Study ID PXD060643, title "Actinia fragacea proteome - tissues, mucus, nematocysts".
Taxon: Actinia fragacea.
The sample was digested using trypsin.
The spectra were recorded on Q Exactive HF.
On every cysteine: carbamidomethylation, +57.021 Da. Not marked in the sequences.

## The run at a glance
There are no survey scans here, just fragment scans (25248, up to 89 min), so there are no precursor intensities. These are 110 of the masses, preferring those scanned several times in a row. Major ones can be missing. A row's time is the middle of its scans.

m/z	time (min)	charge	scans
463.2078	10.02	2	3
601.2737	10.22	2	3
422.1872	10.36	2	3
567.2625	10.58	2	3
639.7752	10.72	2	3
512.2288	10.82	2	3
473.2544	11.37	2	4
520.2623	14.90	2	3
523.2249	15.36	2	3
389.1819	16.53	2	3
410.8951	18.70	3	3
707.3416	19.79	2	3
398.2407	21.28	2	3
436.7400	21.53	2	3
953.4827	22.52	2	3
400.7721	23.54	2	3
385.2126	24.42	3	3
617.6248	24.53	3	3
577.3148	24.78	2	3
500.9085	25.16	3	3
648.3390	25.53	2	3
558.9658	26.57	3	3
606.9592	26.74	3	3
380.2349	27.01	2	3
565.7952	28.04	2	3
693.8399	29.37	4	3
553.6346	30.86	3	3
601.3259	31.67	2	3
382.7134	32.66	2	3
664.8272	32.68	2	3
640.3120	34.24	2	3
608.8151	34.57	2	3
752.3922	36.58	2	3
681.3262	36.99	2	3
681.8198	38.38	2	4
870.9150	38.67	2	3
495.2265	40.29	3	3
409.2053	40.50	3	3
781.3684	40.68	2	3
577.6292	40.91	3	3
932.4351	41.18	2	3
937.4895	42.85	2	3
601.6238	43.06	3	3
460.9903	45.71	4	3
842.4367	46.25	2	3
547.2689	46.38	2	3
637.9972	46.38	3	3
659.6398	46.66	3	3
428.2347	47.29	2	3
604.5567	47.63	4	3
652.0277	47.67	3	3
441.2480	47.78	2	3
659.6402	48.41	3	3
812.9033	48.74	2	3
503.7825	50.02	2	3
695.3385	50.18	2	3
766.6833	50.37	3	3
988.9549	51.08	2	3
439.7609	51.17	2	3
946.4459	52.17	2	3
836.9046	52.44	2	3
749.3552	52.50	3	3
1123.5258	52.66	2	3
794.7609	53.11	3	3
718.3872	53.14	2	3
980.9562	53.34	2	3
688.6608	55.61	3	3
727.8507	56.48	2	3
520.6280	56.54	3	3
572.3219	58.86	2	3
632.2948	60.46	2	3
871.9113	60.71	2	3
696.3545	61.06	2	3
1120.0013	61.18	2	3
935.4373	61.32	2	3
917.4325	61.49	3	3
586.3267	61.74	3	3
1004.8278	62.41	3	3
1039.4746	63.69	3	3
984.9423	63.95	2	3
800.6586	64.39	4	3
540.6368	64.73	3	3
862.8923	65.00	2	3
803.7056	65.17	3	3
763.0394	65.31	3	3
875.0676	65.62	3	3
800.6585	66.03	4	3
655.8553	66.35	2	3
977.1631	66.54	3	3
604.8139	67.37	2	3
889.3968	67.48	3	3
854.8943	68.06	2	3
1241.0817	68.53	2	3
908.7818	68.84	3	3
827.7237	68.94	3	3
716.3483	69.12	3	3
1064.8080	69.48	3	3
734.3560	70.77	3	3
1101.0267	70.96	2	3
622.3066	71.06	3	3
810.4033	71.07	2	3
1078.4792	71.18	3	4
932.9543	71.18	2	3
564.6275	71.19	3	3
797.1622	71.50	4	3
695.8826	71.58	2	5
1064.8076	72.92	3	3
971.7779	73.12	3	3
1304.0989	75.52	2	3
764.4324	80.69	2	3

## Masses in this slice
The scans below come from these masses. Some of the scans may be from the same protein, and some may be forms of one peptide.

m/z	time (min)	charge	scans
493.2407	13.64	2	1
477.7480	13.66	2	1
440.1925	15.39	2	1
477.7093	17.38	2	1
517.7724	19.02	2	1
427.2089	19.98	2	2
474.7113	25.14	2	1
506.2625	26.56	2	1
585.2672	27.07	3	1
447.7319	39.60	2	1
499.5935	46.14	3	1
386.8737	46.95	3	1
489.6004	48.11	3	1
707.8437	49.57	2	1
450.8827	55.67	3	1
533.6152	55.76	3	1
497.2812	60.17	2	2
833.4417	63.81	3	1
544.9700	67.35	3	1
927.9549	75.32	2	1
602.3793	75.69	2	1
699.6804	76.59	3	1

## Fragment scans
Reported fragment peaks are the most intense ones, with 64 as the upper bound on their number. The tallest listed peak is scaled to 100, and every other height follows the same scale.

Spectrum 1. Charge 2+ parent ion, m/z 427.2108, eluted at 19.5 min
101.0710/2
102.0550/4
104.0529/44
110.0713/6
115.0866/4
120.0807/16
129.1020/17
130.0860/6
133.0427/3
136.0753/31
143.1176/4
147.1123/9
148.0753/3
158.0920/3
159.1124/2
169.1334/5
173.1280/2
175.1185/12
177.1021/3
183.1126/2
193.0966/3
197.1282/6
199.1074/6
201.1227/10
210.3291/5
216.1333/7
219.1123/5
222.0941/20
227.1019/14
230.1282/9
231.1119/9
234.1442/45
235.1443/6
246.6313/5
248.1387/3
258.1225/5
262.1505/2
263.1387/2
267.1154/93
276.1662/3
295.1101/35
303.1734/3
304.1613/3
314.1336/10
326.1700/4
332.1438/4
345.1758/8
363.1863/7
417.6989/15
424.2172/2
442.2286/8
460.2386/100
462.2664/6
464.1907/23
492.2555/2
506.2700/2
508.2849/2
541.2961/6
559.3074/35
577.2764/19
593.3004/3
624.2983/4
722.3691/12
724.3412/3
Assignment: MYVPESK
Confidence: 0.99
Other possibilities: none in contention
Marked peaks: 102.06: immonium E, 104.05: immonium M, 129.10: y1-H2O, 130.09: y1-NH3, 136.08: immonium Y, 147.11: y1, 169.13: internal-VP-CO, 197.13: internal-VP, 199.11: internal-PE-CO, 216.13: y2-H2O, 227.10: internal-PE, 234.14: y2, 235.14: internal-YV-CO, 263.14: internal-YV, 267.12: a2, 295.11: b2, 314.13: internal-PES, 326.17: internal-VPE, 345.18: y3-H2O, 363.19: y3, 442.23: y4-H2O, 460.24: y4, 541.30: y5-H2O, 559.31: y5, 722.37: y6

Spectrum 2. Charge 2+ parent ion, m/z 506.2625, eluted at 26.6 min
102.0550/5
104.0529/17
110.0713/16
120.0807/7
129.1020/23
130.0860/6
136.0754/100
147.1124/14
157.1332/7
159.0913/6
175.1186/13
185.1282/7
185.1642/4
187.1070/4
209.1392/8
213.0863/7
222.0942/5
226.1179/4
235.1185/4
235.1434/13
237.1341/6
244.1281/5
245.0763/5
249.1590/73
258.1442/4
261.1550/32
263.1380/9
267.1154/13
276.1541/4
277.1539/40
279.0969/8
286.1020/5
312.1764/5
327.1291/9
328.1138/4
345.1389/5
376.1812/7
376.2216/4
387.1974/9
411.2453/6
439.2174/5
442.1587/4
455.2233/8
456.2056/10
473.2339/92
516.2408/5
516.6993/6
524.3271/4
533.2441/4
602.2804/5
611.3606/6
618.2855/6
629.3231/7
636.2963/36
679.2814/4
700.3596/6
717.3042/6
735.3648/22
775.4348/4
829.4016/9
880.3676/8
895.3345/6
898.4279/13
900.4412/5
Assignment: IYVYPDNK
Confidence: 0.99
Other possibilities: none in contention
Marked peaks: 129.10: y1-H2O, 130.09: y1-NH3, 136.08: immonium Y, 147.11: y1, 213.09: internal-PD, 235.14: internal-YV-CO, 244.13: y2-NH3, 249.16: a2, 261.16: y2, 263.14: internal-YV, 277.15: b2, 327.13: internal-PDN, 376.18: y3, 376.22: b3, 455.22: y4-H2O, 456.21: y4-NH3, 473.23: y4, 618.29: y5-H2O, 636.30: y5, 735.36: y6, 898.43: y7

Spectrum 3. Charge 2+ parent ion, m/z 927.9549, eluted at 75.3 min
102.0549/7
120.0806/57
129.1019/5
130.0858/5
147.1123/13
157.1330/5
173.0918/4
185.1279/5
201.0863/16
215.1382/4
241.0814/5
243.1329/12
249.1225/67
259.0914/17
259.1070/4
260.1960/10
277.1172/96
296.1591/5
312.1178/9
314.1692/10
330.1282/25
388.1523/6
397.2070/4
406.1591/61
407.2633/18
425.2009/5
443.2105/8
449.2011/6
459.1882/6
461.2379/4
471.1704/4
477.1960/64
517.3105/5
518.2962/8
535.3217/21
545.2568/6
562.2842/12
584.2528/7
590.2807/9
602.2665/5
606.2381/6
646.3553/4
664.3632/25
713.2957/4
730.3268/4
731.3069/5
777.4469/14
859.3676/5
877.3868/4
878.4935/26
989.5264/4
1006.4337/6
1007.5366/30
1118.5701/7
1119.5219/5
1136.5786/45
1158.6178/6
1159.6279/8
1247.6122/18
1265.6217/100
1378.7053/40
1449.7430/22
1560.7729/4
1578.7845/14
Assignment: FEEAIEEETLEQFLK
Confidence: 0.99
Other possibilities: none in contention
Marked peaks: 102.05: immonium E, 120.08: immonium F, 129.10: y1-H2O, 130.09: y1-NH3, 147.11: y1, 157.13: internal-AI-CO, 173.09: internal-EA-CO, 185.13: internal-AI, 201.09: internal-EA, 215.14: internal-TL, 241.08: internal-EE-H2O, 243.13: internal-IE, 249.12: a2, 259.09: internal-EE, 259.11: b2-H2O, 260.20: y2, 277.12: b2, 296.16: internal-EAI-H2O, 312.12: internal-EEA-H2O, 314.17: internal-EAI, 330.13: internal-EEA, 388.15: b3-H2O, 406.16: b3, 407.26: y3, 443.21: internal-EEAI, 449.20: a4, 459.19: b4-H2O, 477.20: b4, 517.31: y4-H2O, 518.30: y4-NH3, 535.32: y4, 562.28: a5, 590.28: b5, 646.36: y5-H2O, 664.36: y5, 777.45: y6, 878.49: y7, 989.53: y8-H2O, 1007.54: y8, 1118.57: y9-H2O, 1136.58: y9, 1247.61: y10-H2O, 1265.62: y10, 1378.71: y11, 1449.74: y12, 1560.77: y13-H2O, 1578.78: y13

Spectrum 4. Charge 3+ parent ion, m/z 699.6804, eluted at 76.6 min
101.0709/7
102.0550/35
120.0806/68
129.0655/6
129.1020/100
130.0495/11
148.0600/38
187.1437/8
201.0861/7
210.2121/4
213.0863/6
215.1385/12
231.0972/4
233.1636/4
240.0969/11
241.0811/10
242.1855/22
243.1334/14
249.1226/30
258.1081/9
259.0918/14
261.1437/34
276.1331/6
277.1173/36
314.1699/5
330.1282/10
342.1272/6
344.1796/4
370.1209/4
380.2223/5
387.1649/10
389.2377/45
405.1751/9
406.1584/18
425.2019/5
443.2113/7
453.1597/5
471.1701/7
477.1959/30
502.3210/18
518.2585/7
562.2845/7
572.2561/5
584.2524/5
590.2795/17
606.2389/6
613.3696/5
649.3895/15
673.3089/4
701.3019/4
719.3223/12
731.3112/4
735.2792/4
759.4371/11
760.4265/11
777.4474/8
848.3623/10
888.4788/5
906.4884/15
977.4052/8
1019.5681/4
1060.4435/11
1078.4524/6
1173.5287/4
Relative to scan 3, this peptide measures about 242.12 Da heavier. The peaks in common include scan 3's b2, b3, b4 and b5. Moved by the same mass: scan 3's y1 to 389.24 (y3 here), y2 to 502.32 (y4 here), y3 to 649.39 (y5 here), y4 to 777.45 (y6 here), y5 to 906.49 (y7 here).
Assignment: FEEAIEEETLEQFLKLE
Confidence: 0.99
Other possibilities: none in contention
Marked peaks: 101.07: immonium Q, 102.06: immonium E, 120.08: immonium F, 130.05: y1-H2O, 148.06: y1, 187.14: internal-TL-CO, 201.09: internal-EA, 213.09: internal-ET-H2O, 215.14: internal-TL, 231.10: internal-ET, 240.10: internal-EQ-H2O, 241.08: internal-EE-H2O, 242.19: internal-LK, 243.13: y2-H2O, 249.12: a2, 258.11: internal-EQ, 259.09: internal-EE, 261.14: y2, 276.13: internal-QF, 277.12: b2, 314.17: internal-EAI, 330.13: internal-EEA, 344.18: internal-ETL, 380.22: y6-H2O++, 387.16: internal-EQF-H2O, 389.24: y3, 405.18: internal-EQF, 406.16: b3, 443.21: internal-EEAI, 477.20: b4, 502.32: y4, 518.26: internal-LEQF, 562.28: a5, 590.28: b5, 649.39: y5, 719.32: b6, 759.44: y6-H2O, 760.43: y6-NH3, 777.45: y6, 848.36: b7, 888.48: y7-H2O, 906.49: y7, 977.41: b8, 1019.57: y8, 1060.44: b9-H2O, 1078.45: b9, 1173.53: b10-H2O

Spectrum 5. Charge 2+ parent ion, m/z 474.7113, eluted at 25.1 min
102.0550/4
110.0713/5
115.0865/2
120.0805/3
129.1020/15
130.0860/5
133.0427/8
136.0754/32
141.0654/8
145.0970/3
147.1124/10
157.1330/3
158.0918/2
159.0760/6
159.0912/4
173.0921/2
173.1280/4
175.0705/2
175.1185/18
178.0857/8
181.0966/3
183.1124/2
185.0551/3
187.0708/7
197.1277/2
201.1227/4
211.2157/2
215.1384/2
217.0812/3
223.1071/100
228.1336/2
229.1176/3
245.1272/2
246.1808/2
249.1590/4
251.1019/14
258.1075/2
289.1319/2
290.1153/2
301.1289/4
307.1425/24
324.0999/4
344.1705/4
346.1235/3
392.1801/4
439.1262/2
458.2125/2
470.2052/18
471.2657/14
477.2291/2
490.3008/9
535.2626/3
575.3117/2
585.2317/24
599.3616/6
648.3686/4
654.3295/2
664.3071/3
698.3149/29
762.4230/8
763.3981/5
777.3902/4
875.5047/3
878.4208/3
Assignment: SYIDYCK
Confidence: 0.99
Other possibilities: none in contention
Marked peaks: 129.10: y1-H2O, 130.09: y1-NH3, 133.04: immonium C(cam), 136.08: immonium Y, 147.11: y1, 201.12: internal-ID-CO, 223.11: a2, 229.12: internal-ID, 251.10: b2, 289.13: y2-H2O, 290.12: y2-NH3, 307.14: y2, 324.10: internal-YC, 392.18: internal-YID, 439.13: internal-DYC, 470.21: y3, 585.23: y4, 698.31: y5
Probable co-eluting peptide: ADDGTPFVK, 2+, precursor 475.24. Ions: 187.07: b2, 246.18: y2, 490.30: y4, 648.37: y6, 763.40: y7, 878.42: y8

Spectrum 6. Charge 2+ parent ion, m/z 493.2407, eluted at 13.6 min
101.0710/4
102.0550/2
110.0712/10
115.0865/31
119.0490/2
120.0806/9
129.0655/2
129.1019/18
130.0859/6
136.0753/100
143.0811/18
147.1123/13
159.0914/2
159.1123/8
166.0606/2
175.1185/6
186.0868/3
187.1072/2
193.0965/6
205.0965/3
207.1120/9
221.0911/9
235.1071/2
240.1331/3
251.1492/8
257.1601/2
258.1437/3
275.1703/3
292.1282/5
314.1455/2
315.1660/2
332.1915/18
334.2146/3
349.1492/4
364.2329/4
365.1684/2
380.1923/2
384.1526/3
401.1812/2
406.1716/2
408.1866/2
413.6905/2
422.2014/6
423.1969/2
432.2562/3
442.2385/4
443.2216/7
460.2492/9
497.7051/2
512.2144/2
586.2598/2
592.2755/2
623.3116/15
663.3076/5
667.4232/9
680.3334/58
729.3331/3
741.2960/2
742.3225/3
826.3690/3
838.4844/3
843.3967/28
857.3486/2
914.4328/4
Assignment: AAYGYQGQK
Confidence: 0.99
Other possibilities: none in contention
Marked peaks: 101.07: immonium Q, 115.09: a2, 129.10: y1-H2O, 130.09: y1-NH3, 136.08: immonium Y, 143.08: b2, 147.11: y1, 186.09: internal-QG, 193.10: internal-YG-CO, 207.11: internal-AY-CO, 221.09: internal-YG, 235.11: internal-AY, 257.16: y2-H2O, 258.14: y2-NH3, 275.17: y2, 292.13: internal-YQ, 314.15: internal-QGQ, 315.17: y3-NH3, 332.19: y3, 349.15: internal-GYQ, 384.15: internal-YGY, 406.17: internal-GYQG, 413.69: y7-NH3++, 422.20: y7++, 442.24: y4-H2O, 443.22: y4-NH3, 460.25: y4, 512.21: internal-YGYQ, 623.31: y5, 663.31: y6-NH3, 680.33: y6, 826.37: y7-NH3, 843.40: y7, 914.43: y8

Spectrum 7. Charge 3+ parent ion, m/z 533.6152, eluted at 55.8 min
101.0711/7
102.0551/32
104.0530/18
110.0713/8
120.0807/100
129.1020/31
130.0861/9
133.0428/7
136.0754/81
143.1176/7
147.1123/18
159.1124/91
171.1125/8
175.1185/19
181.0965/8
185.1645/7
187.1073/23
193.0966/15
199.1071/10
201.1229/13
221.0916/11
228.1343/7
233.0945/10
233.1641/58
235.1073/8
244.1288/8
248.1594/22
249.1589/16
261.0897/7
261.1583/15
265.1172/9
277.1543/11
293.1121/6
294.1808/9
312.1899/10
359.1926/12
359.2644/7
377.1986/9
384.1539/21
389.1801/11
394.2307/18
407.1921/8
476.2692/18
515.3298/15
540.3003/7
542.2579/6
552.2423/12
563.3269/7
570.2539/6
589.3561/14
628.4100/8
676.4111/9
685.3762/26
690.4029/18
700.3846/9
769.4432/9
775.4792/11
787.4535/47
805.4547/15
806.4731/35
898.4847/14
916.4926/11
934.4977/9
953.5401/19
Assignment: SVGYYIEPTIVETK
Confidence: 0.99
Other possibilities: none in contention
Marked peaks: 102.06: immonium E, 129.10: y1-H2O, 130.09: y1-NH3, 136.08: immonium Y, 147.11: y1, 159.11: a2, 171.11: internal-PT-CO, 181.10: internal-PT-H2O, 187.11: b2, 193.10: internal-GY-CO, 199.11: internal-PT, 221.09: internal-GY, 244.13: b3, 248.16: y2, 249.16: internal-YI-CO, 277.15: internal-YI, 294.18: internal-PTI-H2O, 312.19: internal-PTI, 359.19: y3-H2O, 377.20: y3, 384.15: internal-GYY, 389.18: b4-H2O, 394.23: y7++, 407.19: b4, 476.27: y4, 540.30: internal-PTIVE, 542.26: a5, 552.24: b5-H2O, 570.25: b5, 589.36: y5, 690.40: y6, 769.44: y7-H2O, 787.45: y7, 898.48: y8-H2O, 916.49: y8
Probable co-eluting peptide: MEELQLFR, 2+, precursor 533.27. Ions: 175.12: y1, 261.09: b2, 563.33: y4, 676.41: y5, 805.45: y6, 934.50: y7

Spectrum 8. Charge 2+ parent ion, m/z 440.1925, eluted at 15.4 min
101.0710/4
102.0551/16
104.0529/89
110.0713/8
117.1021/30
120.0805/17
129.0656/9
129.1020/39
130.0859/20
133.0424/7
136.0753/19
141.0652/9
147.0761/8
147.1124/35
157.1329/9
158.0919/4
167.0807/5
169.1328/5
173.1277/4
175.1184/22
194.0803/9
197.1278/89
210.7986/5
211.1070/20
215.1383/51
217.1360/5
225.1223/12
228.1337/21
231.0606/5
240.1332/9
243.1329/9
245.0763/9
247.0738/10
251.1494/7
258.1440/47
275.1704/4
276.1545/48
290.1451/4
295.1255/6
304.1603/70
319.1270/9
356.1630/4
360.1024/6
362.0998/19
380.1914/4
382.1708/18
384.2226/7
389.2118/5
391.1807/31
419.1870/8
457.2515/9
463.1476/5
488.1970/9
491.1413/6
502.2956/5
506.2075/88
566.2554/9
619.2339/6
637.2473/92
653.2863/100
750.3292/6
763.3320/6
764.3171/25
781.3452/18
Assignment: ELMDDEK
Confidence: 0.99
Other possibilities: none in contention
Marked peaks: 102.06: a1, 104.05: immonium M, 129.10: y1-H2O, 130.09: y1-NH3, 147.11: y1, 215.14: a2, 225.12: b2-H2O, 231.06: internal-DD, 243.13: b2, 245.08: internal-DE, 247.07: internal-MD, 258.14: y2-H2O, 276.15: y2, 319.13: y5++, 356.16: b3-H2O, 360.10: internal-DDE, 362.10: internal-MDD, 391.18: y3, 488.20: y4-H2O, 491.14: internal-MDDE, 506.21: y4, 619.23: y5-H2O, 637.25: y5, 750.33: y6
Probable co-eluting peptide: VQSFDER, 2+, precursor 440.71. Ions: 175.12: y1, 228.13: b2, 304.16: y2, 419.19: y3, 566.26: y4, 653.29: y5, 781.35: y6

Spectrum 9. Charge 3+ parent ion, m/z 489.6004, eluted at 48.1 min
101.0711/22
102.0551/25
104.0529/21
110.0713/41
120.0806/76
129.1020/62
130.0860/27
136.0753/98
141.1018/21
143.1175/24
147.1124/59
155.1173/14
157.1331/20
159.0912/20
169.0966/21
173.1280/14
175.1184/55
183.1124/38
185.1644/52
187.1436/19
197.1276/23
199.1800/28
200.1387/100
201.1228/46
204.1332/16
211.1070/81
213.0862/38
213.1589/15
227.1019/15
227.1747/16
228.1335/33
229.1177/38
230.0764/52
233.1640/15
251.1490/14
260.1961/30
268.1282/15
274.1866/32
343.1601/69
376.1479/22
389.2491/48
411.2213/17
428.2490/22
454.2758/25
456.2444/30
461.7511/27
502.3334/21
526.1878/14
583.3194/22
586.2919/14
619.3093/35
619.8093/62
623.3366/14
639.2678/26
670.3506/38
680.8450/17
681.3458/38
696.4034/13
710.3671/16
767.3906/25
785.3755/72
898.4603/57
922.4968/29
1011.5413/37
Assignment: LDNILLDSEGHIK
Confidence: 0.99
Other possibilities: none in contention
Marked peaks: 102.06: immonium E, 110.07: immonium H, 129.10: y1-H2O, 130.09: y1-NH3, 147.11: y1, 201.12: a2, 211.11: b2-H2O, 229.12: b2, 260.20: y2, 343.16: b3, 428.25: a4, 454.28: y4, 456.24: b4, 583.32: y5, 670.35: y6, 785.38: y7, 898.46: y8, 1011.54: y9

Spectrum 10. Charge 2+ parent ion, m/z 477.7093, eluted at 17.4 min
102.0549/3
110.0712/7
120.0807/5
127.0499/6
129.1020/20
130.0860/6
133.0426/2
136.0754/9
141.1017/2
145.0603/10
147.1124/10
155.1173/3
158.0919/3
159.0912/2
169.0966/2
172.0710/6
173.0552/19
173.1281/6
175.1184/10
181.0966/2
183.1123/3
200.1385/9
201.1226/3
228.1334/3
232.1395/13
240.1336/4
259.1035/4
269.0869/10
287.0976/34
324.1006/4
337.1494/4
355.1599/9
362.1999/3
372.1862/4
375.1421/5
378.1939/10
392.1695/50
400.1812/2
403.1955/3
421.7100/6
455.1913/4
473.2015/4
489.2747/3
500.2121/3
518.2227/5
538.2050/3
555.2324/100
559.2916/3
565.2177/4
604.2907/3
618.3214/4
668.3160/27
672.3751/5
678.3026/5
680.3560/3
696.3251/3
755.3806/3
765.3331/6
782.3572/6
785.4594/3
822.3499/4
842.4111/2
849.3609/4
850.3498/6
Assignment: not identified

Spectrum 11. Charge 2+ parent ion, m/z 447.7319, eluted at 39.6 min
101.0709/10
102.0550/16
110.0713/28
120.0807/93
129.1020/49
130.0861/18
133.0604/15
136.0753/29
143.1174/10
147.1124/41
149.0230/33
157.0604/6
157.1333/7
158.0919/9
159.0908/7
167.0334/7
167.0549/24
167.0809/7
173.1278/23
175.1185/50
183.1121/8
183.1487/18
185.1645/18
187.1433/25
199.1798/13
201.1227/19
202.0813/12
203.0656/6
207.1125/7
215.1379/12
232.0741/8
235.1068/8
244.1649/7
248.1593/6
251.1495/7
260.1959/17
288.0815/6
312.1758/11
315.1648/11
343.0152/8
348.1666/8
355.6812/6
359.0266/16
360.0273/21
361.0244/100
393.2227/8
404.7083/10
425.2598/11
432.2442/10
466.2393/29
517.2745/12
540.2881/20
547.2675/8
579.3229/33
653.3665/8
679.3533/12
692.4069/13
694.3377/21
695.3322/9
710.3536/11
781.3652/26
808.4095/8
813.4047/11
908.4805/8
Assignment: LSFDGDLK
Confidence: 0.95
Other possibilities: none in contention
Marked peaks: 120.08: immonium F, 129.10: y1-H2O, 130.09: y1-NH3, 147.11: y1, 173.13: a2, 183.11: b2-H2O, 201.12: b2, 260.20: y2, 288.08: internal-DGD, 432.24: y4, 547.27: y5, 694.34: y6, 781.37: y7

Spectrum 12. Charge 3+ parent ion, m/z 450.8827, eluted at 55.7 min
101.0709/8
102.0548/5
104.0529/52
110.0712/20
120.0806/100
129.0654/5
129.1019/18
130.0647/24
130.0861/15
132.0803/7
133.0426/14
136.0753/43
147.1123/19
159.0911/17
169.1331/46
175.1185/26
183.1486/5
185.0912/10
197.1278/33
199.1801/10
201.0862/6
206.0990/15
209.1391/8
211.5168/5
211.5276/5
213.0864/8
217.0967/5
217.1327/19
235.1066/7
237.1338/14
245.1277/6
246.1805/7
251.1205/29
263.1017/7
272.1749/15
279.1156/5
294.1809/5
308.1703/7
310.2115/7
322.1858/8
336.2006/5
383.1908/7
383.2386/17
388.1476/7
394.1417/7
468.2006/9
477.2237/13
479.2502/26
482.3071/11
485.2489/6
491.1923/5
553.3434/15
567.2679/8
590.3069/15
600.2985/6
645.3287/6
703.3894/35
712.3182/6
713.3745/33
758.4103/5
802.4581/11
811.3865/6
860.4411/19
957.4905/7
Assignment: MFDPFCAVHVK
Confidence: 0.99
Other possibilities: none in contention
Marked peaks: 104.05: immonium M, 110.07: immonium H, 120.08: immonium F, 129.10: y1-H2O, 130.09: y1-NH3, 133.04: immonium C(cam), 147.11: y1, 185.09: internal-DP-CO, 209.14: internal-VH-CO, 213.09: internal-DP, 217.13: internal-PF-CO, 235.11: internal-FD-CO, 237.13: internal-VH, 245.13: internal-PF, 246.18: y2, 251.12: a2, 263.10: internal-FD, 279.12: b2, 308.17: internal-AVH, 336.20: internal-VHV, 383.24: y3, 394.14: b3, 468.20: internal-CAVH, 479.25: y8++, 482.31: y4, 491.19: b4, 553.34: y5, 712.32: internal-PFCAVH, 713.37: y6, 860.44: y7, 957.49: y8

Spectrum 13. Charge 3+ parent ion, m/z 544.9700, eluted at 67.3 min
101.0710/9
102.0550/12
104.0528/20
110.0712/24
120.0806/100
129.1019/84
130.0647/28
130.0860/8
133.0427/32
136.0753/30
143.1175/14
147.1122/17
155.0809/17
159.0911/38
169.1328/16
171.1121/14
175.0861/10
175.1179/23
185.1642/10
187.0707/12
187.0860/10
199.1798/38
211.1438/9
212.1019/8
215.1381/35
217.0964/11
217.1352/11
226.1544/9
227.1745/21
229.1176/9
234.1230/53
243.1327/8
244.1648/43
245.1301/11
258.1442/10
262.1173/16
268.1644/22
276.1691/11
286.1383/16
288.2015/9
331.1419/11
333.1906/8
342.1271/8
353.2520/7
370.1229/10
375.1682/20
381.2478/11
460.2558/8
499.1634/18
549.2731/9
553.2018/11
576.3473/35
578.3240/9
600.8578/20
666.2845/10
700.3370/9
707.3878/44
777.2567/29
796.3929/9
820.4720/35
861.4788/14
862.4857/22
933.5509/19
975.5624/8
Assignment: NFGNPGLLLMGFKPK
Confidence: 0.99
Other possibilities: none in contention
Marked peaks: 104.05: immonium M, 120.08: immonium F, 129.10: y1-H2O, 130.09: y1-NH3, 147.11: y1, 226.15: y2-H2O, 234.12: a2, 244.16: y2, 262.12: b2, 268.16: internal-PGL, 333.19: internal-GFK, 381.25: internal-PGLL, 576.35: y5, 600.86: y11++, 700.34: b7, 707.39: y6, 796.39: b8-NH3, 820.47: y7, 933.55: y8

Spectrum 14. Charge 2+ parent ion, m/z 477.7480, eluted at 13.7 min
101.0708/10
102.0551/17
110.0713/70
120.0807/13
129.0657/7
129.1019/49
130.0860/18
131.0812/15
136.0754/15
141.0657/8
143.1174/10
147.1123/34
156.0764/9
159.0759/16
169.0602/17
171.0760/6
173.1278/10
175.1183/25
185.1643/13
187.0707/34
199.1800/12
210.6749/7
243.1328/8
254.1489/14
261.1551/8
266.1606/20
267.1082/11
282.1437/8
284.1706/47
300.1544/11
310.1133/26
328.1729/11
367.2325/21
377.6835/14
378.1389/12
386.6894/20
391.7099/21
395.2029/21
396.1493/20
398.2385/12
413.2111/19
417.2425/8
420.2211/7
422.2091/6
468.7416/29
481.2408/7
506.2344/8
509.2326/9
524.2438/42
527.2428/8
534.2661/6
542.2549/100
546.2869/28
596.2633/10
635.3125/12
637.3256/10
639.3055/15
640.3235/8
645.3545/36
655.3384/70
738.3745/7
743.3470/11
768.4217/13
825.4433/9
Assignment: EGLIEEHK
Confidence: 0.99
Other possibilities: none in contention
Marked peaks: 102.06: a1, 110.07: immonium H, 129.10: y1-H2O, 130.09: y1-NH3, 147.11: y1, 159.08: a2, 169.06: b2-H2O, 187.07: b2, 243.13: internal-IE, 266.16: y2-H2O, 267.11: internal-EH, 282.14: b3-H2O, 284.17: y2, 300.15: b3, 328.17: y5++, 378.14: internal-EEH-H2O, 395.20: y3-H2O, 396.15: internal-EEH, 413.21: y3, 468.74: p-H2O++, 509.23: internal-IEEH, 524.24: y4-H2O, 542.25: y4, 637.33: y5-H2O, 655.34: y5, 768.42: y6, 825.44: y7
Probable co-eluting peptide: DGHVELER, 2+, precursor 477.74. Ions: 175.12: y1, 310.11: b3, 417.24: y3, 546.29: y4, 645.35: y5

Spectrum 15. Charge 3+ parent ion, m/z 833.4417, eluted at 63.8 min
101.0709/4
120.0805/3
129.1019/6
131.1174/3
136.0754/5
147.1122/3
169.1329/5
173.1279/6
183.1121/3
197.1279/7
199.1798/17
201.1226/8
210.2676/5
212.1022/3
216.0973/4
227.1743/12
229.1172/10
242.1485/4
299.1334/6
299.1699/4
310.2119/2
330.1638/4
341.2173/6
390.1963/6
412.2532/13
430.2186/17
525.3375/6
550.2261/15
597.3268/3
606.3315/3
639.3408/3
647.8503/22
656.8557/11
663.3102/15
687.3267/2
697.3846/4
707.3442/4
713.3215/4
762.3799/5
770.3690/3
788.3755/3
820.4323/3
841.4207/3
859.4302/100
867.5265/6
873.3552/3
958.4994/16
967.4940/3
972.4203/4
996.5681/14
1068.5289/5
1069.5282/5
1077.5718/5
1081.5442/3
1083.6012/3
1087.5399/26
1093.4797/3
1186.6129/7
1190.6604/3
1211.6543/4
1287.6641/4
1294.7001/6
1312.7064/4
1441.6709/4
Assignment: LLNAIKDVESQTVEVPVICGGEK
Confidence: 0.99
Other possibilities: none in contention
Marked peaks: 101.07: immonium Q, 129.10: y1-H2O, 147.11: y1, 169.13: internal-VP-CO, 173.13: internal-TV-CO, 183.11: internal-TV-H2O, 197.13: internal-VP, 199.18: a2, 201.12: internal-TV, 216.10: internal-SQ, 227.17: b2, 229.12: internal-VE, 299.17: internal-LNA, 310.21: internal-PVI, 330.16: internal-TVE, 341.22: b3, 390.20: y4, 412.25: b4, 430.22: y8++, 525.34: b5, 550.23: y5, 597.33: b11-H2O++, 606.33: b11++, 647.85: b12-H2O++, 656.86: b12++, 663.31: y6, 697.38: b13-H2O++, 762.38: y7, 841.42: y8-H2O, 859.43: y8, 867.53: b8, 958.50: y9, 996.57: b9, 1069.53: y10-H2O, 1083.60: b10, 1087.54: y10, 1186.61: y11, 1211.65: b11, 1287.66: y12, 1294.70: b12-H2O, 1312.71: b12

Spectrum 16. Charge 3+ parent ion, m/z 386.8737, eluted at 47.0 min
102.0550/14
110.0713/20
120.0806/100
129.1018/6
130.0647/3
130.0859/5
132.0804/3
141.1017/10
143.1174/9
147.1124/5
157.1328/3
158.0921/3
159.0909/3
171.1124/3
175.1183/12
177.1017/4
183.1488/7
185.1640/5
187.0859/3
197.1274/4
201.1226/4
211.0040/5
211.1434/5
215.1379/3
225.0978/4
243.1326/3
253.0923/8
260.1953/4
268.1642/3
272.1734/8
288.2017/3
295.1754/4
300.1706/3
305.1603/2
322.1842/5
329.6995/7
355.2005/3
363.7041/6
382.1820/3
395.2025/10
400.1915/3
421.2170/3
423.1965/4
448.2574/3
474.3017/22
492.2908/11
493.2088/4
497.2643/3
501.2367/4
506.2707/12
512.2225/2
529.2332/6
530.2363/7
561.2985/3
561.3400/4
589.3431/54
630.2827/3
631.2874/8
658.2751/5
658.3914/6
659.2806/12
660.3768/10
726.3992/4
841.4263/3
Assignment: FGLDHPGIFR
Confidence: 0.99
Other possibilities: none in contention
Marked peaks: 110.07: immonium H, 120.08: immonium F, 143.12: internal-GL-CO, 158.09: y1-NH3, 171.11: internal-GL, 175.12: y1, 177.10: a2, 187.09: b2-H2O, 225.10: internal-DH-CO, 253.09: internal-DH, 268.16: internal-PGI, 295.18: y5++, 300.17: b3-H2O, 305.16: y2-NH3, 322.18: y2, 363.70: y6++, 421.22: y7++, 423.20: internal-GLDH, 492.29: y4, 497.26: y9-H2O++, 506.27: y9++, 589.34: y5, 726.40: y6, 841.43: y7

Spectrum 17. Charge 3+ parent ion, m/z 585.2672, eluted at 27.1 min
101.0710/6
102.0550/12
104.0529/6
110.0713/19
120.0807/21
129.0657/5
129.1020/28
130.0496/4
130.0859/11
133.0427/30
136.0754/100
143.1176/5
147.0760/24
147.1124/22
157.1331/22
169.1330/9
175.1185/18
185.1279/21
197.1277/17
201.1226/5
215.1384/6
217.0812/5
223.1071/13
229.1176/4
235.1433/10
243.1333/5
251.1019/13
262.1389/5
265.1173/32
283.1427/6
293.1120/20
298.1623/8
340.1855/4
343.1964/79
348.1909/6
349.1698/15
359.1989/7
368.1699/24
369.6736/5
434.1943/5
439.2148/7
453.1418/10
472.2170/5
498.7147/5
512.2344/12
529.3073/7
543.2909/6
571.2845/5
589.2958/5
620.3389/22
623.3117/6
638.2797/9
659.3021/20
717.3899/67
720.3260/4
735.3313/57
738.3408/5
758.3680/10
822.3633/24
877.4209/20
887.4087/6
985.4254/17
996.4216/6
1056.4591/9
Assignment: HKEEVDEEVFYSDK
Confidence: 0.99
Other possibilities: none in contention
Marked peaks: 102.06: immonium E, 110.07: immonium H, 120.08: immonium F, 129.10: y1-H2O, 130.09: y1-NH3, 136.08: immonium Y, 147.11: y1, 262.14: y2, 349.17: y3, 369.67: b6++, 434.19: b7++, 498.71: b8++, 512.23: y4, 623.31: b5, 659.30: y5, 720.33: b6-H2O, 738.34: b6, 758.37: y6, 887.41: y7, 996.42: b8

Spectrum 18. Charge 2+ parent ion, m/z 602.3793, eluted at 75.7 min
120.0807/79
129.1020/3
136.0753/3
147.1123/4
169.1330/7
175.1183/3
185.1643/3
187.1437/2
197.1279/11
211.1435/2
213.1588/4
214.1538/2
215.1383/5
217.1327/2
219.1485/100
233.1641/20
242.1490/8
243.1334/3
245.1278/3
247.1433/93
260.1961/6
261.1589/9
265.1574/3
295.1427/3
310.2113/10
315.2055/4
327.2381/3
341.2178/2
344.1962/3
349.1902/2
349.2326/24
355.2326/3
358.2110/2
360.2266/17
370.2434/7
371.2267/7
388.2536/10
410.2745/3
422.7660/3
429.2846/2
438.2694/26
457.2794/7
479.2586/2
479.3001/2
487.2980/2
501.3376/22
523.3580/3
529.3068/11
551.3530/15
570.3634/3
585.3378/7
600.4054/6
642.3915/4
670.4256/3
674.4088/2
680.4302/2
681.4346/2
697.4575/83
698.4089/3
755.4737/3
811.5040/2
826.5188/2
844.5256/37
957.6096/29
Assignment: FVIFPVLQIK
Confidence: 0.99
Other possibilities: none in contention
Marked peaks: 120.08: immonium F, 129.10: y1-H2O, 147.11: y1, 169.13: internal-PV-CO, 185.16: internal-VI-CO, 197.13: internal-PV, 213.16: internal-VI, 214.15: internal-LQ-CO, 217.13: internal-FP-CO, 219.15: a2, 233.16: internal-IF-CO, 242.15: internal-LQ, 245.13: internal-FP, 247.14: b2, 260.20: y2, 261.16: internal-IF, 310.21: internal-PVL, 341.22: internal-VLQ, 344.20: internal-FPV, 349.23: y6++, 355.23: internal-LQI, 358.21: internal-IFP, 360.23: b3, 370.24: y3-H2O, 371.23: y3-NH3, 388.25: y3, 422.77: y7++, 438.27: internal-PVLQ, 457.28: internal-VIFP, 501.34: y4, 551.35: internal-PVLQI, 600.41: y5, 680.43: y6-NH3, 697.46: y6, 844.53: y7, 957.61: y8

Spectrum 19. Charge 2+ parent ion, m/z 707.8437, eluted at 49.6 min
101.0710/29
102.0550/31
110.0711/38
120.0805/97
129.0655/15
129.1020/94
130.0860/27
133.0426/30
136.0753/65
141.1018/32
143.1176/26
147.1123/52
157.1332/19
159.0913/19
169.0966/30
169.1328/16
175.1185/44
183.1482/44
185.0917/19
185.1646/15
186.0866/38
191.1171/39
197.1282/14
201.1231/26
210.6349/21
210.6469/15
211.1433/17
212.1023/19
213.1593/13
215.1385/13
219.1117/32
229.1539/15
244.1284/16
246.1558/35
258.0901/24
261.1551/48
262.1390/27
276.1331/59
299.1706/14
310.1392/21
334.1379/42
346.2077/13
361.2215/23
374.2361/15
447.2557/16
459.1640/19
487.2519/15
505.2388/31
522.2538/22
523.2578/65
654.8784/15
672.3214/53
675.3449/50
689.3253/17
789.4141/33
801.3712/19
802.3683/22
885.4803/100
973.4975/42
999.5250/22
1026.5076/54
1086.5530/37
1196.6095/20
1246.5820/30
Assignment: APCSNPIGLGWDK
Confidence: 0.99
Other possibilities: none in contention
Marked peaks: 129.10: y1-H2O, 130.09: y1-NH3, 133.04: immonium C(cam), 141.10: a2, 147.11: y1, 159.09: immonium W, 169.10: b2, 244.13: y2-H2O, 262.14: y2, 459.16: internal-PCSN, 505.24: y4, 672.32: y12++, 675.34: y6, 885.48: y8, 999.53: y9, 1086.55: y10, 1246.58: y11

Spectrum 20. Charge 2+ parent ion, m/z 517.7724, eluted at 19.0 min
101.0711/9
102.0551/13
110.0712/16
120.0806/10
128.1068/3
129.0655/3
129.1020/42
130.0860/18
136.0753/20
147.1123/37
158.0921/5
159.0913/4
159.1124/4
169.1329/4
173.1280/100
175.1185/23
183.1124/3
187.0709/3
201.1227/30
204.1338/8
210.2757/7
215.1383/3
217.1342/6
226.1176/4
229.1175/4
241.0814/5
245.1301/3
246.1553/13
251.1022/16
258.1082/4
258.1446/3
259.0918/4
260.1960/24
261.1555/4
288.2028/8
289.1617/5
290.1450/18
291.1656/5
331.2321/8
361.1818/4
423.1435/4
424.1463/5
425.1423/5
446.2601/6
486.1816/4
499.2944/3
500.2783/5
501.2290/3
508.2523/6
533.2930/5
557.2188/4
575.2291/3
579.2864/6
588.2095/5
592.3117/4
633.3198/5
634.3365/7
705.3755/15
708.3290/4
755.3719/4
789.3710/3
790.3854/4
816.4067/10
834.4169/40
Assignment: TVEATSDALK
Confidence: 0.99
Other possibilities: none in contention
Marked peaks: 102.06: immonium E, 129.10: y1-H2O, 130.09: y1-NH3, 147.11: y1, 173.13: a2, 183.11: b2-H2O, 187.07: internal-DA, 201.12: b2, 229.12: internal-VE, 258.14: y5-H2O++, 260.20: y2, 331.23: y3, 446.26: y4, 533.29: y5, 634.34: y6, 705.38: y7, 816.41: y8-H2O, 834.42: y8

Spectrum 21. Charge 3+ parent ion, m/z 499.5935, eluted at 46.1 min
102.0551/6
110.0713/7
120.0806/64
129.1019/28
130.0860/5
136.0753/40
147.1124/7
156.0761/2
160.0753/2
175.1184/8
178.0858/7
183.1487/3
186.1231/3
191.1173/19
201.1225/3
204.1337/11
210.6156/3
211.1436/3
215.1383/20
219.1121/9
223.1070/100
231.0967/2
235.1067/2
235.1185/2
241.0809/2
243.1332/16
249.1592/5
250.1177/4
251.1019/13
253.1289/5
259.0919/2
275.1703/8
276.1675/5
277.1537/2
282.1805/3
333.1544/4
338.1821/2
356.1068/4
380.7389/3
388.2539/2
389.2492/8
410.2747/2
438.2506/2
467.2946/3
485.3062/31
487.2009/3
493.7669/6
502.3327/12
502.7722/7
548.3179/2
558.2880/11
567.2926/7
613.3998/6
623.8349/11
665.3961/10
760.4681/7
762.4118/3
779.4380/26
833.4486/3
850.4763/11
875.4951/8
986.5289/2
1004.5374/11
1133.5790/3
Assignment: SYLEEDFKPLAGK
Confidence: 0.99
Other possibilities: none in contention
Marked peaks: 102.06: immonium E, 120.08: immonium F, 129.10: y1-H2O, 130.09: y1-NH3, 136.08: immonium Y, 147.11: y1, 183.15: internal-PL-CO, 186.12: y2-H2O, 204.13: y2, 211.14: internal-PL, 215.14: internal-LE-CO, 223.11: a2, 231.10: internal-EE-CO, 241.08: internal-EE-H2O, 243.13: internal-LE, 249.16: internal-YL-CO, 251.10: b2, 259.09: internal-EE, 275.17: y3, 277.15: internal-YL, 282.18: internal-PLA, 380.74: y7++, 388.25: y4, 410.27: internal-KPLA, 438.25: y8++, 485.31: y5, 487.20: internal-LEED, 493.77: y9-H2O++, 502.77: y9++, 558.29: y10-H2O++, 567.29: y10++, 613.40: y6, 623.83: y11++, 760.47: y7, 875.50: y8, 986.53: y9-H2O, 1004.54: y9, 1133.58: y10
Probable co-eluting peptide: FANYLLTR, 2+, precursor 499.28. Ions: 175.12: y1, 219.11: b2, 276.17: y2, 333.15: b3, 389.25: y3, 502.33: y4, 665.40: y5, 779.44: y6, 850.48: y7

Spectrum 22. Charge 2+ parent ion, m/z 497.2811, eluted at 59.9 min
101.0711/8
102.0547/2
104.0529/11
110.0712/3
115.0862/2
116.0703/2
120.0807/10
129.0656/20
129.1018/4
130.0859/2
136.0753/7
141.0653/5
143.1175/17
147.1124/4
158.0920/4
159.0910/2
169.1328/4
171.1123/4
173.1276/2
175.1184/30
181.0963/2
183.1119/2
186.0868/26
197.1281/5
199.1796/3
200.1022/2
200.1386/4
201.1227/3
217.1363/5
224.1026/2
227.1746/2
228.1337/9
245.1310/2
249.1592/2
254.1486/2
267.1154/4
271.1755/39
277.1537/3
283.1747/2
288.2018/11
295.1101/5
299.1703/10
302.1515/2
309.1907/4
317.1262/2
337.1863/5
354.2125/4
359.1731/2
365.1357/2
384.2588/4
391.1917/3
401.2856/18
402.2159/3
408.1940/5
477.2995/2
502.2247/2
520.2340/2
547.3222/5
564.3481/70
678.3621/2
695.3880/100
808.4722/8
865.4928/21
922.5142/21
Assignment: AGGLMYLLR
Confidence: 0.99
Other possibilities: none in contention
Marked peaks: 101.07: a2, 104.05: immonium M, 129.07: b2, 136.08: immonium Y, 143.12: internal-GL-CO, 158.09: a3, 171.11: internal-GL, 175.12: y1, 186.09: b3, 199.18: internal-LL-CO, 217.14: internal-LM-CO, 227.17: internal-LL, 228.13: internal-GGL, 245.13: internal-LM, 249.16: internal-YL-CO, 267.12: internal-MY-CO, 271.18: y2-NH3, 277.15: internal-YL, 288.20: y2, 295.11: internal-MY, 299.17: b4, 302.15: internal-GLM, 359.17: internal-GGLM, 384.26: y3-NH3, 401.29: y3, 408.19: internal-LMY, 547.32: y4-NH3, 564.35: y4, 678.36: y5-NH3, 695.39: y5, 808.47: y6, 865.49: y7, 922.51: y8

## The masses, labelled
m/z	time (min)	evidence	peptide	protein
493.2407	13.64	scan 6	AAYGYQGQK	Multifunctional fusion protein (A0A6P8HW32)
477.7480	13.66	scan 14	EGLIEEHK	Multifunctional fusion protein (A0A6P8HW32)
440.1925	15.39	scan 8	ELMDDEK	SH3 domain-binding glutamic acid-rich-like protein (A0A6P8INB4)
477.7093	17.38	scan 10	unknown	-
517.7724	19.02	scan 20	TVEATSDALK	SLIT-ROBO Rho GTPase-activating protein 1-like (A0A6P8IB07)
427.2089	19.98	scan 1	MYVPESK	Multifunctional fusion protein (A0A6P8HW32)
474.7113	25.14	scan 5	SYIDYCK	Multifunctional fusion protein (A0A6P8HW32)
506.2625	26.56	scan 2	IYVYPDNK	Multifunctional fusion protein (A0A6P8HW32)
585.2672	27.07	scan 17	HKEEVDEEVFYSDK	ornithine carbamoyltransferase (A0A6P8ISF1)
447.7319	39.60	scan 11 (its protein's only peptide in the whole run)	LSFDGDLK	Uncharacterized protein LOC116294789 (A0A6P8HS58) (rests on one peptide)
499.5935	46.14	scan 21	SYLEEDFKPLAGK	ornithine carbamoyltransferase (A0A6P8ISF1)
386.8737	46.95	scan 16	FGLDHPGIFR	SLIT-ROBO Rho GTPase-activating protein 1-like (A0A6P8IB07)
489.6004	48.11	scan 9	LDNILLDSEGHIK	Protein kinase C (A0A6P8IIC2)
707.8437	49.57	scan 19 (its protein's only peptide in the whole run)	APCSNPIGLGWDK	Uncharacterized protein LOC116303921 isoform X1 (A0A6P8IT48) (rests on one peptide)
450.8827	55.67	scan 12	MFDPFCAVHVK	Protein kinase C (A0A6P8IIC2)
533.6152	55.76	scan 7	SVGYYIEPTIVETK	Multifunctional fusion protein (A0A6P8HW32)
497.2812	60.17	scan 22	AGGLMYLLR	Multifunctional fusion protein (A0A6P8HW32)
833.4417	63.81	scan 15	LLNAIKDVESQTVEVPVICGGEK	Multifunctional fusion protein (A0A6P8HW32)
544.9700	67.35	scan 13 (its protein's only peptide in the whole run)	NFGNPGLLLMGFKPK	DNA helicase (A0A6P8J4T7) (rests on one peptide)
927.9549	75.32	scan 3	FEEAIEEETLEQFLK	SH3 domain-binding glutamic acid-rich-like protein (A0A6P8INB4)
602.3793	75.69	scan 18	FVIFPVLQIK	Tyrosine--tRNA ligase (A0A6P8H3S1)
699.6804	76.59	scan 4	FEEAIEEETLEQFLKLE	SH3 domain-binding glutamic acid-rich-like protein (A0A6P8INB4)

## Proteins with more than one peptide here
- Scans 1, 2, 5, 6, 7, 14, 15 and 22: 8 peptides of Multifunctional fusion protein (LOC116293545, A0A6P8HW32, Actinia tenebrosa). These scans cover residues 40-62, 330-338, 345-351, 357-364, 393-399, 415-428, 446-453 and 523-531 of its 554 residues.
- Scans 3, 4 and 8: 3 peptides of SH3 domain-binding glutamic acid-rich-like protein (LOC116303176, A0A6P8INB4, Actinia tenebrosa). These scans cover residues 53-59 and 78-94 of its 94 residues.
- Scans 9 and 12: 2 peptides of Protein kinase C (LOC116301606, A0A6P8IIC2, Actinia tenebrosa). These scans cover residues 19-29 and 484-496 of its 686 residues.
- Scans 16 and 20: 2 peptides of SLIT-ROBO Rho GTPase-activating protein 1-like (LOC116297767, A0A6P8IB07, Actinia tenebrosa). These scans cover residues 354-363 and 503-512 of its 1031 residues.
- Scans 17 and 21: 2 peptides of ornithine carbamoyltransferase (LOC116304249, A0A6P8ISF1, Actinia tenebrosa). These scans cover residues 83-95 and 322-335 of its 369 residues.